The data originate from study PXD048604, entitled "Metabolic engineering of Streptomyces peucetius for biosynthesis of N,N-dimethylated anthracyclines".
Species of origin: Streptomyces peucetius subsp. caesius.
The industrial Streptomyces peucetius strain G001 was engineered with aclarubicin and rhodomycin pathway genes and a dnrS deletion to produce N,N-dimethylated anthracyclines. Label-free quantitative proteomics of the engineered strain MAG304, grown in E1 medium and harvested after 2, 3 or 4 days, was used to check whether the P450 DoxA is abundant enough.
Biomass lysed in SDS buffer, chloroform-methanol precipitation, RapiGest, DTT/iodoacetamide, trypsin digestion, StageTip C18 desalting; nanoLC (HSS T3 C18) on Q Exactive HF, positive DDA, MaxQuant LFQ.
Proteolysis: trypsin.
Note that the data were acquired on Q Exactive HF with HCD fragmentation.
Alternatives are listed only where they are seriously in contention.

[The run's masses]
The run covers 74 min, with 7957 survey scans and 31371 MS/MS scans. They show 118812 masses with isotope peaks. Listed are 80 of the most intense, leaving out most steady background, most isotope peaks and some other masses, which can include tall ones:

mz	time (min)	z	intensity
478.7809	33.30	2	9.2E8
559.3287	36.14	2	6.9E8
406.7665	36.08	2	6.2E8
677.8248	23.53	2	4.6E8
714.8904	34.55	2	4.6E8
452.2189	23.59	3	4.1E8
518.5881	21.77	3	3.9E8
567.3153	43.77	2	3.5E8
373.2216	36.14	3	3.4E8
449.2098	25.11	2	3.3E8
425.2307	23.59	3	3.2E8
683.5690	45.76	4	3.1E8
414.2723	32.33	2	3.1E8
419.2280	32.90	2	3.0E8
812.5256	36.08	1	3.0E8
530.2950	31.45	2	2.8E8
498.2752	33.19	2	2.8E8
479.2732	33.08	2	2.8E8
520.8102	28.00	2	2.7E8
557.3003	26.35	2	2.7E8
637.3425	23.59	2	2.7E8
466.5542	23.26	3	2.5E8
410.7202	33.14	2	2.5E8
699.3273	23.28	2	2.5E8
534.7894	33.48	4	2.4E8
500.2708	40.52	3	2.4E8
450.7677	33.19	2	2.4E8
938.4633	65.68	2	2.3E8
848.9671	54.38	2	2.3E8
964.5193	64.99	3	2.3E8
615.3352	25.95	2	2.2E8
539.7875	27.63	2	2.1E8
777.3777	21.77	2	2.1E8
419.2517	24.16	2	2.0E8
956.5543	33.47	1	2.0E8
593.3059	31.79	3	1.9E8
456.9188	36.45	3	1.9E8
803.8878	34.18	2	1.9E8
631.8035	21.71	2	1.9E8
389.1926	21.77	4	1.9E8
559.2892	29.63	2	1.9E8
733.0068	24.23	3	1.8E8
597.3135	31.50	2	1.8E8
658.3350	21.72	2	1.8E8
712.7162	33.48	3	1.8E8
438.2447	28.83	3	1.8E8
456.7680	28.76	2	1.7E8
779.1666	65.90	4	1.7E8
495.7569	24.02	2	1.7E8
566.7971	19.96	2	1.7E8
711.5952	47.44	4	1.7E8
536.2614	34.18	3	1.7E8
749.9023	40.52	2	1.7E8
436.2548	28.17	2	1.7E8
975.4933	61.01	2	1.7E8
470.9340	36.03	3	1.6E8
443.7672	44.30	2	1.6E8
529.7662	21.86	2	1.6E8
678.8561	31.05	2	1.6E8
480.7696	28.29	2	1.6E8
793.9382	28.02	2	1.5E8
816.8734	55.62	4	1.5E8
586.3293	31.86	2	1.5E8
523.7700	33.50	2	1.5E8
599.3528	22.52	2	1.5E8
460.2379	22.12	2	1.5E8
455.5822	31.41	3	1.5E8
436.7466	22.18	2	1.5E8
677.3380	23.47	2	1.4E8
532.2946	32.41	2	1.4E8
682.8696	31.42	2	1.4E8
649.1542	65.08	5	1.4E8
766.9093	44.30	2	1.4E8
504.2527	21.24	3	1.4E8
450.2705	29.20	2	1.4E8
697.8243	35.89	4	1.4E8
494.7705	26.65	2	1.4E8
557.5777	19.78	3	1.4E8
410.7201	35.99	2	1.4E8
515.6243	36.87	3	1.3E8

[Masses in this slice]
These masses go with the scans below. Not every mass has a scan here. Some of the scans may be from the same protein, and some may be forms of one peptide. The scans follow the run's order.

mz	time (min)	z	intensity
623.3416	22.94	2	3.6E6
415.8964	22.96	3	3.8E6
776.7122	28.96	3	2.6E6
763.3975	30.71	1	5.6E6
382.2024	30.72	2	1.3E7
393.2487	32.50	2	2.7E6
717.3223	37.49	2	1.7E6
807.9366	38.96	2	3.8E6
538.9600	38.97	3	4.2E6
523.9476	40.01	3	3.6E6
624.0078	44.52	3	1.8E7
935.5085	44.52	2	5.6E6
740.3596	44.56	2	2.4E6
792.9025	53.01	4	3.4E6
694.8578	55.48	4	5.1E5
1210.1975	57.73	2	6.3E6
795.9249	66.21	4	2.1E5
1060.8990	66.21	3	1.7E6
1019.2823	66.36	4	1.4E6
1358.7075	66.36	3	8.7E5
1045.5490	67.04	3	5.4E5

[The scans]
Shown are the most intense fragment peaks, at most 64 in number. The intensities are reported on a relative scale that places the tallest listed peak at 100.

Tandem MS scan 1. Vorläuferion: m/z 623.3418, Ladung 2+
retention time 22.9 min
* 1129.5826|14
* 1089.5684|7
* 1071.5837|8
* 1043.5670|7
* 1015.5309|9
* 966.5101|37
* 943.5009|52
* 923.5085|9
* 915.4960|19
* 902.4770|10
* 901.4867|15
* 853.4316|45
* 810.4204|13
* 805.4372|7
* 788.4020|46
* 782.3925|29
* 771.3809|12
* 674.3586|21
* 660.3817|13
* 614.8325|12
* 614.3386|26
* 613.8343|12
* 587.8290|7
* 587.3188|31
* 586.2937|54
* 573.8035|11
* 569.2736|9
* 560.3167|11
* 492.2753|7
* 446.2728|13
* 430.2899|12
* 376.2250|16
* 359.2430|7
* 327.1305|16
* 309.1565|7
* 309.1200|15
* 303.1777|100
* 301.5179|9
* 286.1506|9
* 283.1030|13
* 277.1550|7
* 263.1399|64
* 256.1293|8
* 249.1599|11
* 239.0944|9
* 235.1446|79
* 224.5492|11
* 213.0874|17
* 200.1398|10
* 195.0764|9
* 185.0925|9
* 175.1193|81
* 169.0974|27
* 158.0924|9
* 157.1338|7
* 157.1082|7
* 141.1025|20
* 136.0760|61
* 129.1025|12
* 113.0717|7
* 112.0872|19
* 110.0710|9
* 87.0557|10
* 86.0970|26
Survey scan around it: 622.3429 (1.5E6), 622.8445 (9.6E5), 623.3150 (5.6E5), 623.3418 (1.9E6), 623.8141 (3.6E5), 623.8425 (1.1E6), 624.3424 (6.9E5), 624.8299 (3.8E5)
Matches:
1. VYLAGRPGEQR - 0.99
Labelled peaks: 175.1193 -> y1 +R | 303.1777 -> y2 +Q | 586.2937 -> y5 +PGE | 492.2753 -> y9^2 | 573.8035 -> y10^2 +Y | 263.1399 -> b2 +VY | 376.2250 -> b3 +L | 660.3817 -> b6 +AGR | 943.5009 -> b9 +PGE | 157.1082 -> y1-18 | 158.0924 -> y1-17 | 286.1506 -> y2-17 | 569.2736 -> y5-17 | 782.3925 -> y7-17 | 853.4316 -> y8-17 | 966.5101 -> y9-17 | 1129.5826 -> y10-17 | 235.1446 -> a2 | 614.3386 -> precursor-18^2 | 614.8325 -> precursor-17^2 | 249.1599 -> int(YL-28) | 277.1550 -> int(YL) | 86.0970 -> imm(L/I) | 112.0872 -> imm(R-17) | 136.0760 -> imm(Y)
Likely interfering peptide: ETNLNNNSALR, 2+, precursor 623.31. Ions: 359.2430 -> y3 | 446.2728 -> y4 | 560.3167 -> y5 | 674.3586 -> y6 | 788.4020 -> y7 | 901.4867 -> y8 | 1015.5309 -> y9

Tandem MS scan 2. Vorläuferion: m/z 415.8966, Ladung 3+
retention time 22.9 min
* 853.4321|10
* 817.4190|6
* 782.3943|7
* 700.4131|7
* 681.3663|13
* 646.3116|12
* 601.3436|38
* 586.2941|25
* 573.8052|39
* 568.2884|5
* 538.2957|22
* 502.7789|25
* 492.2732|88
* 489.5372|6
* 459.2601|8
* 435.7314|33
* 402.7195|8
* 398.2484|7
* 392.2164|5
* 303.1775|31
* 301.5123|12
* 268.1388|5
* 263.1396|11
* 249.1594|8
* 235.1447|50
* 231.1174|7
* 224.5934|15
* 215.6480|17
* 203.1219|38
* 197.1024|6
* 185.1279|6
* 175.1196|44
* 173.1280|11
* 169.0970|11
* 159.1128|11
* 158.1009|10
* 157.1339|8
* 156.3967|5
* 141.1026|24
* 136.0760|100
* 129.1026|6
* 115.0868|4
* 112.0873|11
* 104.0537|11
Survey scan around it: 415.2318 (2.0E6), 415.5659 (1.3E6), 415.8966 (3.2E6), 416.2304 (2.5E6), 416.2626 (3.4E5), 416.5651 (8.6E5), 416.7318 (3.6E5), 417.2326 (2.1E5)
Same neutral mass as scan 1, in a different charge state and at about the same time. The peaks in common include scan 1's b2, y1, y2, y5, y9^2 and y10^2.
Matches:
1. VYLAGRPGEQR - 0.99
Labelled peaks: 175.1196 -> y1 +R | 303.1775 -> y2 +Q | 586.2941 -> y5 +PGE | 435.7314 -> y8^2 +AGR | 492.2732 -> y9^2 +L | 573.8052 -> y10^2 +Y | 263.1396 -> b2 +VY | 568.2884 -> y5-18 | 782.3943 -> y7-17 | 853.4321 -> y8-17 | 235.1447 -> a2 | 157.1339 -> int(LA-28) | 185.1279 -> int(LA) | 398.2484 -> int(LAGR) | 112.0873 -> imm(R-17) | 136.0760 -> imm(Y)

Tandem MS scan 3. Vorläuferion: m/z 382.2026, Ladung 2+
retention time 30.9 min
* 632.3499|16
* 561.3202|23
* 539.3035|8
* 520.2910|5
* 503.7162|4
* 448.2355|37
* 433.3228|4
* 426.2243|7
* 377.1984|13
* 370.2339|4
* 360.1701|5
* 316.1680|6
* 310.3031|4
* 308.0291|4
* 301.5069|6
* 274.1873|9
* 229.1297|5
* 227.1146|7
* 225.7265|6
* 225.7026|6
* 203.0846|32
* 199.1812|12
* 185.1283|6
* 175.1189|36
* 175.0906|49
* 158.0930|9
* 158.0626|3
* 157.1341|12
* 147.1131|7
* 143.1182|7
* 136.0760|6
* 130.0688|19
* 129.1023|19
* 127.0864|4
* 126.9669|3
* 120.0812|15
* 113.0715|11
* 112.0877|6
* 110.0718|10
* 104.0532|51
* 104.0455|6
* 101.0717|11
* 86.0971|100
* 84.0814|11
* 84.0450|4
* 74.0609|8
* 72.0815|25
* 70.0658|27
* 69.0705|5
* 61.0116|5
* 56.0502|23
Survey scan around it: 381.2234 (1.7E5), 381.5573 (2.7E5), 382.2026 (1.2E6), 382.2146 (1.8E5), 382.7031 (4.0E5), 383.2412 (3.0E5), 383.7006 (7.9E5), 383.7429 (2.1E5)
Matches:
1. MAIAMAR - 0.99
Labelled peaks: 175.1189 -> y1 +R | 377.1984 -> y3 +MA | 448.2355 -> y4 +A | 561.3202 -> y5 +I | 632.3499 -> y6 +A | 203.0846 -> b2 +MA | 316.1680 -> b3 +I | 158.0930 -> y1-17 | 229.1297 -> y2-17 | 360.1701 -> y3-17 | 175.0906 -> a2 | 157.1341 -> int(AI-28) | 185.1283 -> int(AI) | 86.0971 -> imm(L/I) | 104.0532 -> imm(M) | 112.0877 -> imm(R-17)

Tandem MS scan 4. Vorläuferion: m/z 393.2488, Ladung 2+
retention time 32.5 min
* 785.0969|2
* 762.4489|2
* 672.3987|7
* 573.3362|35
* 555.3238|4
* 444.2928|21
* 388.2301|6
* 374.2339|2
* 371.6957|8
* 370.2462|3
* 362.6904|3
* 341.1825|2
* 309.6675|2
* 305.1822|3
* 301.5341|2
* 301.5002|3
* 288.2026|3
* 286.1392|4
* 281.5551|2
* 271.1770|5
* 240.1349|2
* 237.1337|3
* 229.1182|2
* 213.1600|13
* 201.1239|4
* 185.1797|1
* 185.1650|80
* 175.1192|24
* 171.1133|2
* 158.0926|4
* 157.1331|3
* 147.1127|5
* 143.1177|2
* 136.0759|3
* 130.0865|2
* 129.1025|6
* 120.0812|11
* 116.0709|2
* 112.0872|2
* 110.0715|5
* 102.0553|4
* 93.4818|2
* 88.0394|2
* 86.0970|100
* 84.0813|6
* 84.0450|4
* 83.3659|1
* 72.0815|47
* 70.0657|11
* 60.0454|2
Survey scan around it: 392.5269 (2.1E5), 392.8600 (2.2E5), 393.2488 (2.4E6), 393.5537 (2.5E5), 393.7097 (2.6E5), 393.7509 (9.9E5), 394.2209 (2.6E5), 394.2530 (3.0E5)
Matches:
1. LVEGVLR - 0.95
Labelled peaks: 175.1192 -> y1 +R | 288.2026 -> y2 +L | 444.2928 -> y4 +GV | 573.3362 -> y5 +E | 672.3987 -> y6 +V | 213.1600 -> b2 +LV | 158.0926 -> y1-17 | 271.1770 -> y2-17 | 370.2462 -> y3-17 | 555.3238 -> y5-18 | 185.1650 -> a2 | 201.1239 -> int(VE-28) | 229.1182 -> int(VE) | 286.1392 -> int(VEG) | 72.0815 -> imm(V) | 84.0450 -> imm(E-18) | 86.0970 -> imm(L/I) | 102.0553 -> imm(E) | 112.0872 -> imm(R-17)

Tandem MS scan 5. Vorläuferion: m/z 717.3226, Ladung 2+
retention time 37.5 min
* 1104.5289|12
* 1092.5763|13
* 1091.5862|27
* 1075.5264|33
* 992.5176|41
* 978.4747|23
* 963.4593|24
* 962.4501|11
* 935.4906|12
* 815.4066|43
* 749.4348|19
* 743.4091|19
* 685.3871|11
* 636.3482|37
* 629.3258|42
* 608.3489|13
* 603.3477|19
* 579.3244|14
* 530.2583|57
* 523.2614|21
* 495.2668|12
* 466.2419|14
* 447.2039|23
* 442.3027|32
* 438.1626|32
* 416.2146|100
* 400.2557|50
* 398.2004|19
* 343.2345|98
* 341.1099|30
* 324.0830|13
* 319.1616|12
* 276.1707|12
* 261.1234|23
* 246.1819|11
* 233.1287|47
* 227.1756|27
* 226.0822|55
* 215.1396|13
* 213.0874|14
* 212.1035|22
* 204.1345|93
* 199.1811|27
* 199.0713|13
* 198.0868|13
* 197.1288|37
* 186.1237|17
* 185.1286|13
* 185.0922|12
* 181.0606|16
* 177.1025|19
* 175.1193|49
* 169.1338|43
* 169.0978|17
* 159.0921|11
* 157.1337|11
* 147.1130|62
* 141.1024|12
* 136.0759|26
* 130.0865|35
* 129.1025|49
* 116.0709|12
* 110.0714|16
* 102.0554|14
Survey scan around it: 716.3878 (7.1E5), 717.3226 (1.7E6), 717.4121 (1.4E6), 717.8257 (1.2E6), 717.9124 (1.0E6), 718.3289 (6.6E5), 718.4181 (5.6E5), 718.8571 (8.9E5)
Matches:
1. ENDPYWVNPDGK - 0.99
Labelled peaks: 147.1130 -> y1 +K | 204.1345 -> y2 +G | 319.1616 -> y3 +D | 416.2146 -> y4 +P | 530.2583 -> y5 +N | 629.3258 -> y6 +V | 815.4066 -> y7 +W | 978.4747 -> y8 +Y | 1075.5264 -> y9 +P | 129.1025 -> y1-18 | 130.0865 -> y1-17 | 186.1237 -> y2-18 | 398.2004 -> y4-18 | 226.0822 -> b2-18 | 341.1099 -> b3-18 | 438.1626 -> b4-18 | 102.0554 -> a1 | 447.2039 -> int(PYW) | 136.0759 -> imm(Y) | 159.0921 -> imm(W)

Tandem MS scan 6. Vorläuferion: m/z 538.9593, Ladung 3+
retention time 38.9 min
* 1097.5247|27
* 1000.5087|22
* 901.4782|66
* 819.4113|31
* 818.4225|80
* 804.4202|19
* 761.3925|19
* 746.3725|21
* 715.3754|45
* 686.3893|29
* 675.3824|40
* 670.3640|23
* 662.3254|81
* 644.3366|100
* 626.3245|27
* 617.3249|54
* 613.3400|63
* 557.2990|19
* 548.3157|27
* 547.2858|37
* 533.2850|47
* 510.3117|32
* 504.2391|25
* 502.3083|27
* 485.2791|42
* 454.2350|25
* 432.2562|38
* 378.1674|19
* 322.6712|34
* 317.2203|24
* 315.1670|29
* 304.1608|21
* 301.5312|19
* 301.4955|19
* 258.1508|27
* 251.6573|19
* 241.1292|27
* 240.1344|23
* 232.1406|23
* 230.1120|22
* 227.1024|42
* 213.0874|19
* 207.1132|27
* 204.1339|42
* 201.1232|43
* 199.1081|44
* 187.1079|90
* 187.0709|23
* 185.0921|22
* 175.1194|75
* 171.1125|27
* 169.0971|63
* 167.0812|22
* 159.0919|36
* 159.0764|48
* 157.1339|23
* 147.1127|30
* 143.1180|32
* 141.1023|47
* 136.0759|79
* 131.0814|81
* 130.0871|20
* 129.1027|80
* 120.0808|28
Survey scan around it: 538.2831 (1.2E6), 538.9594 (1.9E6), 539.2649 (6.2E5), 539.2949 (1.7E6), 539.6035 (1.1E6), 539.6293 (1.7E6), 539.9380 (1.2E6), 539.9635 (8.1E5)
Matches:
1. TRLNQTPEWTALGK - 0.99
Labelled peaks: 147.1127 -> y1 +K | 204.1339 -> y2 +G | 317.2203 -> y3 +L | 675.3824 -> y6 +WTA | 804.4202 -> y7 +E | 901.4782 -> y8 +P | 485.2791 -> b4 | 613.3400 -> b5 +Q | 129.1027 -> y1-18 | 130.0871 -> y1-17 | 187.1079 -> y2-17 | 241.1292 -> b2-17 | 533.2850 -> precursor-17^3 | 159.0919 -> imm(W)
Likely interfering peptide: TRIDASVQELAEER, 3+, precursor 539.61. Ions: 175.1194 -> y1 | 304.1608 -> y2 | 504.2391 -> y4 | 617.3249 -> y5 | 644.3366 -> b6 | 746.3725 -> y6 | 1000.5087 -> b9

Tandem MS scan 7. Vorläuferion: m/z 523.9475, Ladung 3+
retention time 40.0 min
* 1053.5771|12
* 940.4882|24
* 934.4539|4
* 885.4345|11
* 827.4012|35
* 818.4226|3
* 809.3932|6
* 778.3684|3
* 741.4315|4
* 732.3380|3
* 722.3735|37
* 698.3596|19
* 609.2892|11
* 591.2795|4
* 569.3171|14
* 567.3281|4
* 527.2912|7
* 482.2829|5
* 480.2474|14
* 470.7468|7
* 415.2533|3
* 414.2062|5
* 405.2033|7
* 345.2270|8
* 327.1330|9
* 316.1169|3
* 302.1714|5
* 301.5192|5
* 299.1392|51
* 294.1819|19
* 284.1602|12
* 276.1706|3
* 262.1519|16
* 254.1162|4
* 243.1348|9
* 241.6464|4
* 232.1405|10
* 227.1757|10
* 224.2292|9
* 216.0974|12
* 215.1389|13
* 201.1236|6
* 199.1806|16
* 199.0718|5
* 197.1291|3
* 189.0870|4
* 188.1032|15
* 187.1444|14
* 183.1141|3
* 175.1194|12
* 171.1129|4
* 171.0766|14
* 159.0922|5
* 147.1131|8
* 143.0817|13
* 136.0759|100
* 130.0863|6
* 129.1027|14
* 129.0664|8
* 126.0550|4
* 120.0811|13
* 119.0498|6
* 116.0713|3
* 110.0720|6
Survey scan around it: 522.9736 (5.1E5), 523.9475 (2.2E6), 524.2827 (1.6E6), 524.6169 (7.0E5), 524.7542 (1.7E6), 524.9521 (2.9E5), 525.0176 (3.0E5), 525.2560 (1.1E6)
Matches:
1. NTSTILIEESHLGR - 0.99
Labelled peaks: 175.1194 -> y1 +R | 232.1405 -> y2 +G | 345.2270 -> y3 +L | 482.2829 -> y4 +H | 241.6464 -> y4^2 | 569.3171 -> y5 +S | 698.3596 -> y6 +E | 827.4012 -> y7 +E | 414.2062 -> y7^2 | 940.4882 -> y8 +I | 470.7468 -> y8^2 | 1053.5771 -> y9 +L | 527.2912 -> y9^2 | 216.0974 -> b2 +NT | 809.3932 -> y7-18 | 405.2033 -> y7-18^2 | 199.0718 -> b2-17 | 188.1032 -> a2 | 284.1602 -> int(STI-18) | 302.1714 -> int(STI) | 415.2533 -> int(STIL) | 110.0720 -> imm(H)

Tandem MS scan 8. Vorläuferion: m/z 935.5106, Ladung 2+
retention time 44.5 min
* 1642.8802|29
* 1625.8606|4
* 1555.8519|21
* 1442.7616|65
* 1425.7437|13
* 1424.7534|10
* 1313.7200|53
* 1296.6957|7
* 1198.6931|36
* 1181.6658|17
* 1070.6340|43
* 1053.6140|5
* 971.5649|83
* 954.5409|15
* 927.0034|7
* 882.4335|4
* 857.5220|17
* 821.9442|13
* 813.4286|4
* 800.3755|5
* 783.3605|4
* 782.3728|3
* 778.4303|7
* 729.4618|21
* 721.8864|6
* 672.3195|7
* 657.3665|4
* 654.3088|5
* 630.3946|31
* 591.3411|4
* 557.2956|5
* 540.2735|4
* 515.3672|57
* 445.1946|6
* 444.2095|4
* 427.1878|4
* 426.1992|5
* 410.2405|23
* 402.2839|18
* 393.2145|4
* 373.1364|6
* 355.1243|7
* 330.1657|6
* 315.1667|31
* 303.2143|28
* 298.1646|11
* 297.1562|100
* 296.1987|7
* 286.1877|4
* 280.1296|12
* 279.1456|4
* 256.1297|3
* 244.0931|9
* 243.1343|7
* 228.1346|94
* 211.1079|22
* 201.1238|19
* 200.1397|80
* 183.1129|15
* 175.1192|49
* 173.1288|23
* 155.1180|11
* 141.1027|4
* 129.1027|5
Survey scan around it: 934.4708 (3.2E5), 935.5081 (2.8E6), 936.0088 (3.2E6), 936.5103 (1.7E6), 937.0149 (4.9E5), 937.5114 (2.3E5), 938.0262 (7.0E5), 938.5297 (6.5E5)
Matches:
1. NLSIEDQVNQVDLVKR - 0.99
Labelled peaks: 175.1192 -> y1 +R | 303.2143 -> y2 +K | 402.2839 -> y3 +V | 515.3672 -> y4 +L | 630.3946 -> y5 +D | 729.4618 -> y6 +V | 857.5220 -> y7 +Q | 971.5649 -> y8 +N | 1070.6340 -> y9 +V | 1198.6931 -> y10 +Q | 1313.7200 -> y11 +D | 657.3665 -> y11^2 | 1442.7616 -> y12 +E | 721.8864 -> y12^2 | 1555.8519 -> y13 +I | 778.4303 -> y13^2 | 1642.8802 -> y14 +S | 821.9442 -> y14^2 | 228.1346 -> b2 +NL | 315.1667 -> b3 +S | 557.2956 -> b5 +IE | 672.3195 -> b6 +D | 800.3755 -> b7 +Q | 286.1877 -> y2-17 | 954.5409 -> y8-17 | 1053.6140 -> y9-17 | 1181.6658 -> y10-17 | 591.3411 -> y10-17^2 | 1296.6957 -> y11-17 | 1424.7534 -> y12-18 | 1425.7437 -> y12-17 | 1625.8606 -> y14-17 | 813.4286 -> y14-17^2 | 211.1079 -> b2-17 | 297.1562 -> b3-18 | 410.2405 -> b4-18 | 654.3088 -> b6-18 | 782.3728 -> b7-18 | 783.3605 -> b7-17 | 200.1397 -> a2 | 173.1288 -> int(LS-28) | 183.1129 -> int(LS-18) | 201.1238 -> int(LS) | 243.1343 -> int(IE) | 244.0931 -> int(DQ) | 330.1657 -> int(SIE) | 355.1243 -> int(EDQ-18) | 373.1364 -> int(EDQ) | 445.1946 -> int(SIED)

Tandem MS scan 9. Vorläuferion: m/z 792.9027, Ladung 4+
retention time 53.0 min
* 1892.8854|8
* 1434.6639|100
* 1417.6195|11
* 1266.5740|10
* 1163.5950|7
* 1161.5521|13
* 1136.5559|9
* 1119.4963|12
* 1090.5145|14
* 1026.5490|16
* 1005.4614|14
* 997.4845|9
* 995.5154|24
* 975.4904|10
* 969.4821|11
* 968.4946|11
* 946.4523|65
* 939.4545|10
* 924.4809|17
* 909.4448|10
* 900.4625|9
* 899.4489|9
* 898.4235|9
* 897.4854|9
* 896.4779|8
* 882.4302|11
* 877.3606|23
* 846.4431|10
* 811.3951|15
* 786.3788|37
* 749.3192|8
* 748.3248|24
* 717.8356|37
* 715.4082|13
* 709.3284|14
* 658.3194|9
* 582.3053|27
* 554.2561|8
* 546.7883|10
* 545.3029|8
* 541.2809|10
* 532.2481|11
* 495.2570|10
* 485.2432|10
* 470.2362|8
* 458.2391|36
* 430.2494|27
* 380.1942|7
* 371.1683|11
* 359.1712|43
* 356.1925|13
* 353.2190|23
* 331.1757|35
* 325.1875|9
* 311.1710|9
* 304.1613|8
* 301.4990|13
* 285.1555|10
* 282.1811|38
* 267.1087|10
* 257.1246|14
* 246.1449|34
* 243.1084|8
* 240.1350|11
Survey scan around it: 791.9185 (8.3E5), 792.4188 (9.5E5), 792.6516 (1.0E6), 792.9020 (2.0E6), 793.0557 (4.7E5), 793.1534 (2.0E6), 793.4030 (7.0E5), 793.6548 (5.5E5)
Matches:
1. APLAGTVTSVEHIPGGFVPAFNKESENNER via the M+1 peak - 0.90
Labelled peaks: 304.1613 -> y2 +ER | 532.2481 -> y4 +NN | 748.3248 -> y6 +SE | 877.3606 -> y7 +E | 1005.4614 -> y8 +K | 1119.4963 -> y9 +N | 1266.5740 -> y10 +F | 1434.6639 -> y12 +PA | 717.8356 -> y12^2 | 946.4523 -> y17^2 | 282.1811 -> b3 +APL | 353.2190 -> b4 +A | 1026.5490 -> b11 | 582.3053 -> b12^2 +H | 709.3284 -> y12-17^2 | 267.1087 -> int(EH) | 325.1875 -> int(IPGG) | 359.1712 -> int(PGGF) | 380.1942 -> int(EHI) | 458.2391 -> int(PGGFV)

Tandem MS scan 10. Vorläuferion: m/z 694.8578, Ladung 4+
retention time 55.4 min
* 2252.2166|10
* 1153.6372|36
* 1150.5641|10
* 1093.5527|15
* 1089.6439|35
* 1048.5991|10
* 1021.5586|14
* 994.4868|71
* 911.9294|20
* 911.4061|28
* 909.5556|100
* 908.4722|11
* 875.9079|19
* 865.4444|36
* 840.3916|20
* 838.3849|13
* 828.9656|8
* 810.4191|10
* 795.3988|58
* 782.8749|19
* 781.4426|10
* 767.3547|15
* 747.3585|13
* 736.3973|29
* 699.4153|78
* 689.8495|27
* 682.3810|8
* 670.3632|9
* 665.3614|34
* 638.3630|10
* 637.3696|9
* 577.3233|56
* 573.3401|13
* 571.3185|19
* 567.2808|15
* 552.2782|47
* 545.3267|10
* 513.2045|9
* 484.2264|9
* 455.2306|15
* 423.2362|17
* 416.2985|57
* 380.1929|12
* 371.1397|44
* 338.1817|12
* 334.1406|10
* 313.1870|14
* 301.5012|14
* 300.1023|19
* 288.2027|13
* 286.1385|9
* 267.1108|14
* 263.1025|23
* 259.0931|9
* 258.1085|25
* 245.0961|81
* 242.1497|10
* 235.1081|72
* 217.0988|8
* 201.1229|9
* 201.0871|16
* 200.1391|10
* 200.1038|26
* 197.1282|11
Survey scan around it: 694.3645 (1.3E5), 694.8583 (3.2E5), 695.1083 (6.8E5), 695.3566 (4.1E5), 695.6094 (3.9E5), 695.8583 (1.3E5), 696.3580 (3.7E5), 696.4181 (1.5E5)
Matches:
1. TAIHEIAEEVGEASWPM(+15.99)PLPADLRK - 0.99
Labelled peaks: 416.2985 -> y3 +LRK | 699.4153 -> y6 +PAD | 909.5556 -> y8 +PL | 1153.6372 -> y10 +PM(+15.99) | 577.3233 -> y10^2 | 670.3632 -> y11^2 +W | 423.2362 -> b4 | 552.2782 -> b5 +E | 665.3614 -> b6 +I | 736.3973 -> b7 +A | 865.4444 -> b8 +E | 994.4868 -> b9 +E | 1093.5527 -> b10 +V | 1150.5641 -> b11 +G | 200.1391 -> y3-17^2 | 682.3810 -> y6-17 | 1089.6439 -> y10-64 | 545.3267 -> y10-64^2 | 638.3630 -> y11-64^2 | 637.3696 -> a6 | 201.0871 -> int(AE) | 217.0988 -> int(PM(+15.99)-28) | 245.0961 -> int(PM(+15.99)) | 258.1085 -> int(GEA) | 259.0931 -> int(EE) | 267.1108 -> int(HE) | 286.1385 -> int(EVG) | 380.1929 -> int(IHE) | 455.2306 -> int(PM(+15.99)PL)

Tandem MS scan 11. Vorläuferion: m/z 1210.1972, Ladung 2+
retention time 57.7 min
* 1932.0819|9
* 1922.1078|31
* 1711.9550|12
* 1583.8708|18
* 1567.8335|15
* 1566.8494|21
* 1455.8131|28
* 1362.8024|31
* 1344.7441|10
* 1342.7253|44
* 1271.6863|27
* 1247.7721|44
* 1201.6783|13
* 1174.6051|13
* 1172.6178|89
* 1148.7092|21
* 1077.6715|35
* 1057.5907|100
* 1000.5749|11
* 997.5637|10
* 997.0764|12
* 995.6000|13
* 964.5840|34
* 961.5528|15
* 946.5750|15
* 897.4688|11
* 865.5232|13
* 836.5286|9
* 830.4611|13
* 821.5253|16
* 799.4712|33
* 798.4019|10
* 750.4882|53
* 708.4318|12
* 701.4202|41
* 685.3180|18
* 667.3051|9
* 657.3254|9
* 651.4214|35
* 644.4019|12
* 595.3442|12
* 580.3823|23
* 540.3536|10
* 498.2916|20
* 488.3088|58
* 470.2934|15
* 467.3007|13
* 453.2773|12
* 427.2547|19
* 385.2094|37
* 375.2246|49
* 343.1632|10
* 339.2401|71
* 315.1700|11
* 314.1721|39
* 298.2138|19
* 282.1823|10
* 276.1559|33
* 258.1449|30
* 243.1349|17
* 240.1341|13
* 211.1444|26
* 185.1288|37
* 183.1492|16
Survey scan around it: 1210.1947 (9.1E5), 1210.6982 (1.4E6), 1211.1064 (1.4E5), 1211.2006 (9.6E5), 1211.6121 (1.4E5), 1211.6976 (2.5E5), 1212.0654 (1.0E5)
Matches: no confident match

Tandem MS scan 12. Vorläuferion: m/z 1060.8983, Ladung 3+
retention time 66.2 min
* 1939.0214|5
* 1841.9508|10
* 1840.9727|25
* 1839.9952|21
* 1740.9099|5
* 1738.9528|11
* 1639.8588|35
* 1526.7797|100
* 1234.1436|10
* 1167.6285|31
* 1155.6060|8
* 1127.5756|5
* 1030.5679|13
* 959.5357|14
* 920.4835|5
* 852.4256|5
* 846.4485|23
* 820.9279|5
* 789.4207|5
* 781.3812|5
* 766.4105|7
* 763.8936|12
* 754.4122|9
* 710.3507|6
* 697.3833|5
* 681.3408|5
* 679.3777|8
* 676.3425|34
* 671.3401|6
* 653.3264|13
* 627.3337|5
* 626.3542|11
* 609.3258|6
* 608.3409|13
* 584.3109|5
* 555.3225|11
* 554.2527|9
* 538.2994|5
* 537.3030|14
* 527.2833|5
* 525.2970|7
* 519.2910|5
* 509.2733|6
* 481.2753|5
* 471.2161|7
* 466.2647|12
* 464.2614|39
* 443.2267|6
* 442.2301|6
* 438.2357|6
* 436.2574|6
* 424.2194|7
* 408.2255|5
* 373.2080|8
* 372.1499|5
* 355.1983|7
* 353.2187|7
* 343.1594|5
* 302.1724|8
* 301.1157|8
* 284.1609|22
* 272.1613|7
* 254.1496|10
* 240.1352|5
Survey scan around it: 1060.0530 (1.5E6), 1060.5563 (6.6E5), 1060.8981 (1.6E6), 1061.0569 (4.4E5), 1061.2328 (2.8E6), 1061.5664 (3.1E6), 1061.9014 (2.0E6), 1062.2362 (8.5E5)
Matches:
1. TTVASLAAGVGGADAVTVLPFDHALGLPDAFAR - 0.90
Labelled peaks: 464.2614 -> y4 | 676.3425 -> y6 +PD | 789.4207 -> y7 +L | 846.4485 -> y8 +G | 959.5357 -> y9 +L | 1030.5679 -> y10 +A | 1167.6285 -> y11 +H | 584.3109 -> y11^2 | 1526.7797 -> y14 +PFD | 763.8936 -> y14^2 | 1639.8588 -> y15 +L | 1738.9528 -> y16 +V | 1839.9952 -> y17 +T | 920.4835 -> y17^2 | 1939.0214 -> y18 +V | 1155.6060 -> y23^2 | 302.1724 -> b3 +TTV | 373.2080 -> b4 +A | 284.1609 -> b3-18 | 355.1983 -> b4-18 | 442.2301 -> b5-18 | 555.3225 -> b6-18 | 626.3542 -> b7-18 | 697.3833 -> b8-18 | 754.4122 -> b9-18 | 254.1496 -> int(TVA-18) | 272.1613 -> int(TVA) | 301.1157 -> int(GGAD) | 681.3408 -> int(PFDHAL)

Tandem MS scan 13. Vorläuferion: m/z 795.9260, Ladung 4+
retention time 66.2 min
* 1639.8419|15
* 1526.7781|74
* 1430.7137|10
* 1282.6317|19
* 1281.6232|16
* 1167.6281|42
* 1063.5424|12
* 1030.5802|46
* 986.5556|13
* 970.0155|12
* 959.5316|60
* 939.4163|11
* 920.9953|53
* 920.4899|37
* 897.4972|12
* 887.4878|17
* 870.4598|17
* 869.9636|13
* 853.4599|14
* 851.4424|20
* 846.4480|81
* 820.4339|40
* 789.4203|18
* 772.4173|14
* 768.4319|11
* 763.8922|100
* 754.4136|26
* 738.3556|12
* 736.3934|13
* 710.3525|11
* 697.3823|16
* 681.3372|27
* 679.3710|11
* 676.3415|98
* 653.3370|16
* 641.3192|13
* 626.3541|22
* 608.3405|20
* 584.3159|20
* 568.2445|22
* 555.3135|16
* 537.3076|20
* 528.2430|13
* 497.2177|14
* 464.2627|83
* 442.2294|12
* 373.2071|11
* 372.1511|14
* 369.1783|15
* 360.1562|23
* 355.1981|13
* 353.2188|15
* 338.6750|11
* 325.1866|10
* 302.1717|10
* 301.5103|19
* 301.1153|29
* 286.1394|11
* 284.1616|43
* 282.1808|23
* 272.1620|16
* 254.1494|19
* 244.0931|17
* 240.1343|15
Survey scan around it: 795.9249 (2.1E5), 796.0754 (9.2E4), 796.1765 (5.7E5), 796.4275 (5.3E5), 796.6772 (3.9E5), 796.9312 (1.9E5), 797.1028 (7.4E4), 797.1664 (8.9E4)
Same neutral mass as scan 12, in a different charge state and at about the same time. Recurring here: that scan's y9, y10, y11, y11^2, y14, y14^2, y15 and y17^2.
Matches:
1. TTVASLAAGVGGADAVTVLPFDHALGLPDAFAR - 0.99
Labelled peaks: 464.2627 -> y4 | 676.3415 -> y6 +PD | 338.6750 -> y6^2 | 789.4203 -> y7 +L | 846.4480 -> y8 +G | 959.5316 -> y9 +L | 1030.5802 -> y10 +A | 1167.6281 -> y11 +H | 584.3159 -> y11^2 | 1526.7781 -> y14 +PFD | 763.8922 -> y14^2 | 1639.8419 -> y15 +L | 820.4339 -> y15^2 | 869.9636 -> y16^2 +V | 920.4899 -> y17^2 +T | 970.0155 -> y18^2 +V | 302.1717 -> b3 +TTV | 373.2071 -> b4 +A | 772.4173 -> b9 | 284.1616 -> b3-18 | 355.1981 -> b4-18 | 442.2294 -> b5-18 | 555.3135 -> b6-18 | 626.3541 -> b7-18 | 697.3823 -> b8-18 | 754.4136 -> b9-18 | 244.0931 -> int(GAD) | 254.1494 -> int(TVA-18) | 272.1620 -> int(TVA) | 286.1394 -> int(DAV) | 301.1153 -> int(GGAD) | 360.1562 -> int(PFD) | 497.2177 -> int(PFDH) | 681.3372 -> int(PFDHAL) | 870.4598 -> y16^2 isotope | 920.9953 -> y17^2 isotope

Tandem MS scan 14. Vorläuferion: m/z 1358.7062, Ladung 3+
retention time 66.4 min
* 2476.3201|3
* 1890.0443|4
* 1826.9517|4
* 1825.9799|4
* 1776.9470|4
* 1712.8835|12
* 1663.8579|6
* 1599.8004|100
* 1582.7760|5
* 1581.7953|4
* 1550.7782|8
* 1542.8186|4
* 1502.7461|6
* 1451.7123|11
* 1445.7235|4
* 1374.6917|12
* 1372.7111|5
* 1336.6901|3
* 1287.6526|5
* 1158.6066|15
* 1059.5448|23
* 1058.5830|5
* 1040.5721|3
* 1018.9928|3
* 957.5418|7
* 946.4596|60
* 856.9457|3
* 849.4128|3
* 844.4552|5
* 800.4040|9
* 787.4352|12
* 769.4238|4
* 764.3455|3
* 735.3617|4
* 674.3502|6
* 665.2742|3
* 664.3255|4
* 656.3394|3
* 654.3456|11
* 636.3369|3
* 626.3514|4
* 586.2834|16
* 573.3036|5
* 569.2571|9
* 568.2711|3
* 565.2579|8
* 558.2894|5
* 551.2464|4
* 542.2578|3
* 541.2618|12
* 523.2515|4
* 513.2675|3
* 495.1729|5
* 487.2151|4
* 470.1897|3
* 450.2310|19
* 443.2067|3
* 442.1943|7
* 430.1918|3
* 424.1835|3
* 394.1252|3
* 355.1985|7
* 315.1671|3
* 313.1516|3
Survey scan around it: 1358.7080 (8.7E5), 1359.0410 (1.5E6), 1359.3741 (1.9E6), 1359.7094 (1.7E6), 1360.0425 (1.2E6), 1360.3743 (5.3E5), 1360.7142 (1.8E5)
Matches:
1. TNVDGVPEKFATLGLTYDDVLLLPGASEVLPNAVDTSSR - 0.99
Labelled peaks: 450.2310 -> y4 | 565.2579 -> y5 +D | 664.3255 -> y6 +V | 735.3617 -> y7 +A | 849.4128 -> y8 +N | 946.4596 -> y9 +P | 1059.5448 -> y10 +L | 1158.6066 -> y11 +V | 1287.6526 -> y12 +E | 1374.6917 -> y13 +S | 1445.7235 -> y14 +A | 1502.7461 -> y15 +G | 1599.8004 -> y16 +P | 800.4040 -> y16^2 | 1712.8835 -> y17 +L | 856.9457 -> y17^2 | 1825.9799 -> y18 +L | 315.1671 -> b3 +TNV | 430.1918 -> b4 +D | 487.2151 -> b5 +G | 586.2834 -> b6 +V | 1372.7111 -> b13 | 1542.8186 -> b15 +GL | 1018.9928 -> b19^2 | 1581.7953 -> y16-18 | 1582.7760 -> y16-17 | 470.1897 -> b5-17 | 568.2711 -> b6-18 | 569.2571 -> b6-17 | 558.2894 -> a6 | 313.1516 -> int(PGAS) | 355.1985 -> int(PEK) | 394.1252 -> int(YDD) | 442.1943 -> int(PGASE) | 495.1729 -> int(TYDD) | 541.2618 -> int(PGASEV) | 573.3036 -> int(PEKFA) | 674.3502 -> int(PEKFAT)

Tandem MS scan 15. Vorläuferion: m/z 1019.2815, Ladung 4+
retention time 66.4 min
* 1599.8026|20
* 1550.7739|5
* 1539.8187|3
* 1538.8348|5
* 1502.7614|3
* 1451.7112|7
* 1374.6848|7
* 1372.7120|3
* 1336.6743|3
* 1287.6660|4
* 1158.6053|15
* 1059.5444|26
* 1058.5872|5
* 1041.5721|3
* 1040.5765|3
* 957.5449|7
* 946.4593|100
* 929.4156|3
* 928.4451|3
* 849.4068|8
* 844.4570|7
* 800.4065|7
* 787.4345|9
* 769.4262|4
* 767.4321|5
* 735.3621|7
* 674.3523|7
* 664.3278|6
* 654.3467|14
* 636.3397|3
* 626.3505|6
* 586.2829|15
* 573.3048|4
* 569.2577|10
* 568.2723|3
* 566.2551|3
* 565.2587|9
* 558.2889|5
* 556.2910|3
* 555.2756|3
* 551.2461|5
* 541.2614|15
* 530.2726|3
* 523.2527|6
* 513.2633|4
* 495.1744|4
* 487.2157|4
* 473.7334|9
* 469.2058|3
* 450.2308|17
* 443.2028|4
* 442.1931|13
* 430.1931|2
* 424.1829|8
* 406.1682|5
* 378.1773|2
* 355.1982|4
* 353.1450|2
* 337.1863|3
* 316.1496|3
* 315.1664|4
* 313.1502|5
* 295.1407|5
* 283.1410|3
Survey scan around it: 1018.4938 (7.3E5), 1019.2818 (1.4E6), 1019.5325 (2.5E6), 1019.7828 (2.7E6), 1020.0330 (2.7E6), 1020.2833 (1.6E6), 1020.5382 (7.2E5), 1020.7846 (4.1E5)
Same neutral mass as scan 14, in a different charge state and at about the same time. Recurring here: that scan's y8, y9, y10, y11, y12, y13, y16 and y16^2.
Matches:
1. TNVDGVPEKFATLGLTYDDVLLLPGASEVLPNAVDTSSR - 0.90
Labelled peaks: 450.2308 -> y4 | 565.2587 -> y5 +D | 664.3278 -> y6 +V | 735.3621 -> y7 +A | 849.4068 -> y8 +N | 946.4593 -> y9 +P | 473.7334 -> y9^2 | 1059.5444 -> y10 +L | 530.2726 -> y10^2 | 1158.6053 -> y11 +V | 1287.6660 -> y12 +E | 1374.6848 -> y13 +S | 1599.8026 -> y16 +PGA | 800.4065 -> y16^2 | 315.1664 -> b3 +TNV | 430.1931 -> b4 +D | 487.2157 -> b5 +G | 586.2829 -> b6 +V | 1372.7120 -> b13 | 928.4451 -> y9-18 | 469.2058 -> b5-18 | 568.2723 -> b6-18 | 569.2577 -> b6-17 | 558.2889 -> a6 | 283.1410 -> int(PNA) | 313.1502 -> int(PGAS) | 316.1496 -> int(SEV) | 337.1863 -> int(PEK-18) | 355.1982 -> int(PEK) | 442.1931 -> int(PGASE) | 495.1744 -> int(TYDD) | 541.2614 -> int(PGASEV) | 573.3048 -> int(PEKFA) | 674.3523 -> int(PEKFAT)

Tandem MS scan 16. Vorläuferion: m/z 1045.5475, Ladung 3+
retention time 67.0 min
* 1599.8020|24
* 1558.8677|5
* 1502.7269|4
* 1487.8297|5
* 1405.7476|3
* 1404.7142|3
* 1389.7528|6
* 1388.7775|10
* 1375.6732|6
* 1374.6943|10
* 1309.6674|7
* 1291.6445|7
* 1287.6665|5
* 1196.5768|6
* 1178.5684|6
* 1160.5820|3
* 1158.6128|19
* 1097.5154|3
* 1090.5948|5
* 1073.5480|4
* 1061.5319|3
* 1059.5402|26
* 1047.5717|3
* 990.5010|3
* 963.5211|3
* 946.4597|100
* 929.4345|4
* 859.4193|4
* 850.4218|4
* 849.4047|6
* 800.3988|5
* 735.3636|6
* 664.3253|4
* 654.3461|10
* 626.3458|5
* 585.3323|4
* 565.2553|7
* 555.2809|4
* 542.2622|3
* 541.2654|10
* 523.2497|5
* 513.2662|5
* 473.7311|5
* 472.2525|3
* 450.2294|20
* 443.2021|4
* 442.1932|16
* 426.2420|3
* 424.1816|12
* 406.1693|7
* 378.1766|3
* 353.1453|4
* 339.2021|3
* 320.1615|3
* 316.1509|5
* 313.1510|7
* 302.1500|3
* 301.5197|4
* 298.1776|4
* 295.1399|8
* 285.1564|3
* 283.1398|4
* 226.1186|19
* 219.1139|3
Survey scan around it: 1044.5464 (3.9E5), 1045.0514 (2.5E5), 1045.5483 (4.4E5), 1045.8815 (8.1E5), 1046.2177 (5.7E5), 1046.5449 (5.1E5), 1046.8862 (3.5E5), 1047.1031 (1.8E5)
Against scan 14, the neutral mass is about 939.48 Da lighter. The peaks in common include scan 14's y9, y10, y11, y12, y13, y15, y16 and y16^2.
Matches:
1. FATLGLTYDDVLLLPGASEVLPNAVDTSSR - 0.99
Labelled peaks: 450.2294 -> y4 | 565.2553 -> y5 +D | 664.3253 -> y6 +V | 735.3636 -> y7 +A | 849.4047 -> y8 +N | 946.4597 -> y9 +P | 473.7311 -> y9^2 | 1059.5402 -> y10 +L | 1158.6128 -> y11 +V | 1287.6665 -> y12 +E | 1374.6943 -> y13 +S | 1502.7269 -> y15 +GA | 1599.8020 -> y16 +P | 800.3988 -> y16^2 | 219.1139 -> b2 +FA | 320.1615 -> b3 +T | 1097.5154 -> b10 | 1196.5768 -> b11 +V | 1309.6674 -> b12 +L | 929.4345 -> y9-17 | 302.1500 -> b3-18 | 472.2525 -> b5-18 | 585.3323 -> b6-18 | 1178.5684 -> b11-18 | 1291.6445 -> b12-18 | 1404.7142 -> b13-18 | 226.1186 -> int(PGA) | 283.1398 -> int(PNA) | 285.1564 -> int(NAV) | 313.1510 -> int(PGAS) | 316.1509 -> int(SEV) | 339.2021 -> int(LPGA) | 442.1932 -> int(PGASE) | 541.2654 -> int(PGASEV)

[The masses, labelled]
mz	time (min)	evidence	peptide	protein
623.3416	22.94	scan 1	VYLAGRPGEQR	methylmalonyl-CoA mutase (A0ABY6I028)
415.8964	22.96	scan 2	VYLAGRPGEQR	methylmalonyl-CoA mutase (A0ABY6I028)
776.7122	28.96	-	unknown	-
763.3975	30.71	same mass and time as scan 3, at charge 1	MAIAMAR	guaB
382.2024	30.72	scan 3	MAIAMAR	guaB
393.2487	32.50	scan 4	LVEGVLR	methylmalonyl-CoA mutase (A0ABY6I028)
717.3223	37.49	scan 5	ENDPYWVNPDGK	-
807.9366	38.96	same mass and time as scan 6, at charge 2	TRLNQTPEWTALGK	-
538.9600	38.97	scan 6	TRLNQTPEWTALGK	-
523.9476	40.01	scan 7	NTSTILIEESHLGR	methylmalonyl-CoA mutase (A0ABY6I028)
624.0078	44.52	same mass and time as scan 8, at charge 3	NLSIEDQVNQVDLVKR	guaB
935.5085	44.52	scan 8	NLSIEDQVNQVDLVKR	guaB
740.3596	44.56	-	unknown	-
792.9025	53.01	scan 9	APLAGTVTSVEHIPGGFVPAFNKESENNER via the M+1 peak	-
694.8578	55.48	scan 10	TAIHEIAEEVGEASWPM(+15.99)PLPADLRK	-
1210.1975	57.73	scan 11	unknown	-
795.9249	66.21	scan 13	TTVASLAAGVGGADAVTVLPFDHALGLPDAFAR	methylmalonyl-CoA mutase (A0ABY6I028)
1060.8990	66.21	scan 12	TTVASLAAGVGGADAVTVLPFDHALGLPDAFAR	methylmalonyl-CoA mutase (A0ABY6I028)
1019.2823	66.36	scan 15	TNVDGVPEKFATLGLTYDDVLLLPGASEVLPNAVDTSSR	guaB
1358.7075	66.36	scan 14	TNVDGVPEKFATLGLTYDDVLLLPGASEVLPNAVDTSSR	guaB
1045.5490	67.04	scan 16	FATLGLTYDDVLLLPGASEVLPNAVDTSSR	guaB

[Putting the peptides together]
- Scans 1, 2, 4, 7, 12 and 13: 4 peptides of methylmalonyl-CoA mutase (OGH68_01715, A0ABY6I028). These scans cover residues 26-32, 334-366, 371-384 and 587-597 of its 629 residues.
- Scans 3, 8, 14, 15 and 16: 4 peptides of Inosine-5'-monophosphate dehydrogenase (guaB, A0ABY6IA49). These scans cover residues 2-40, 64-70 and 80-95 of its 499 residues.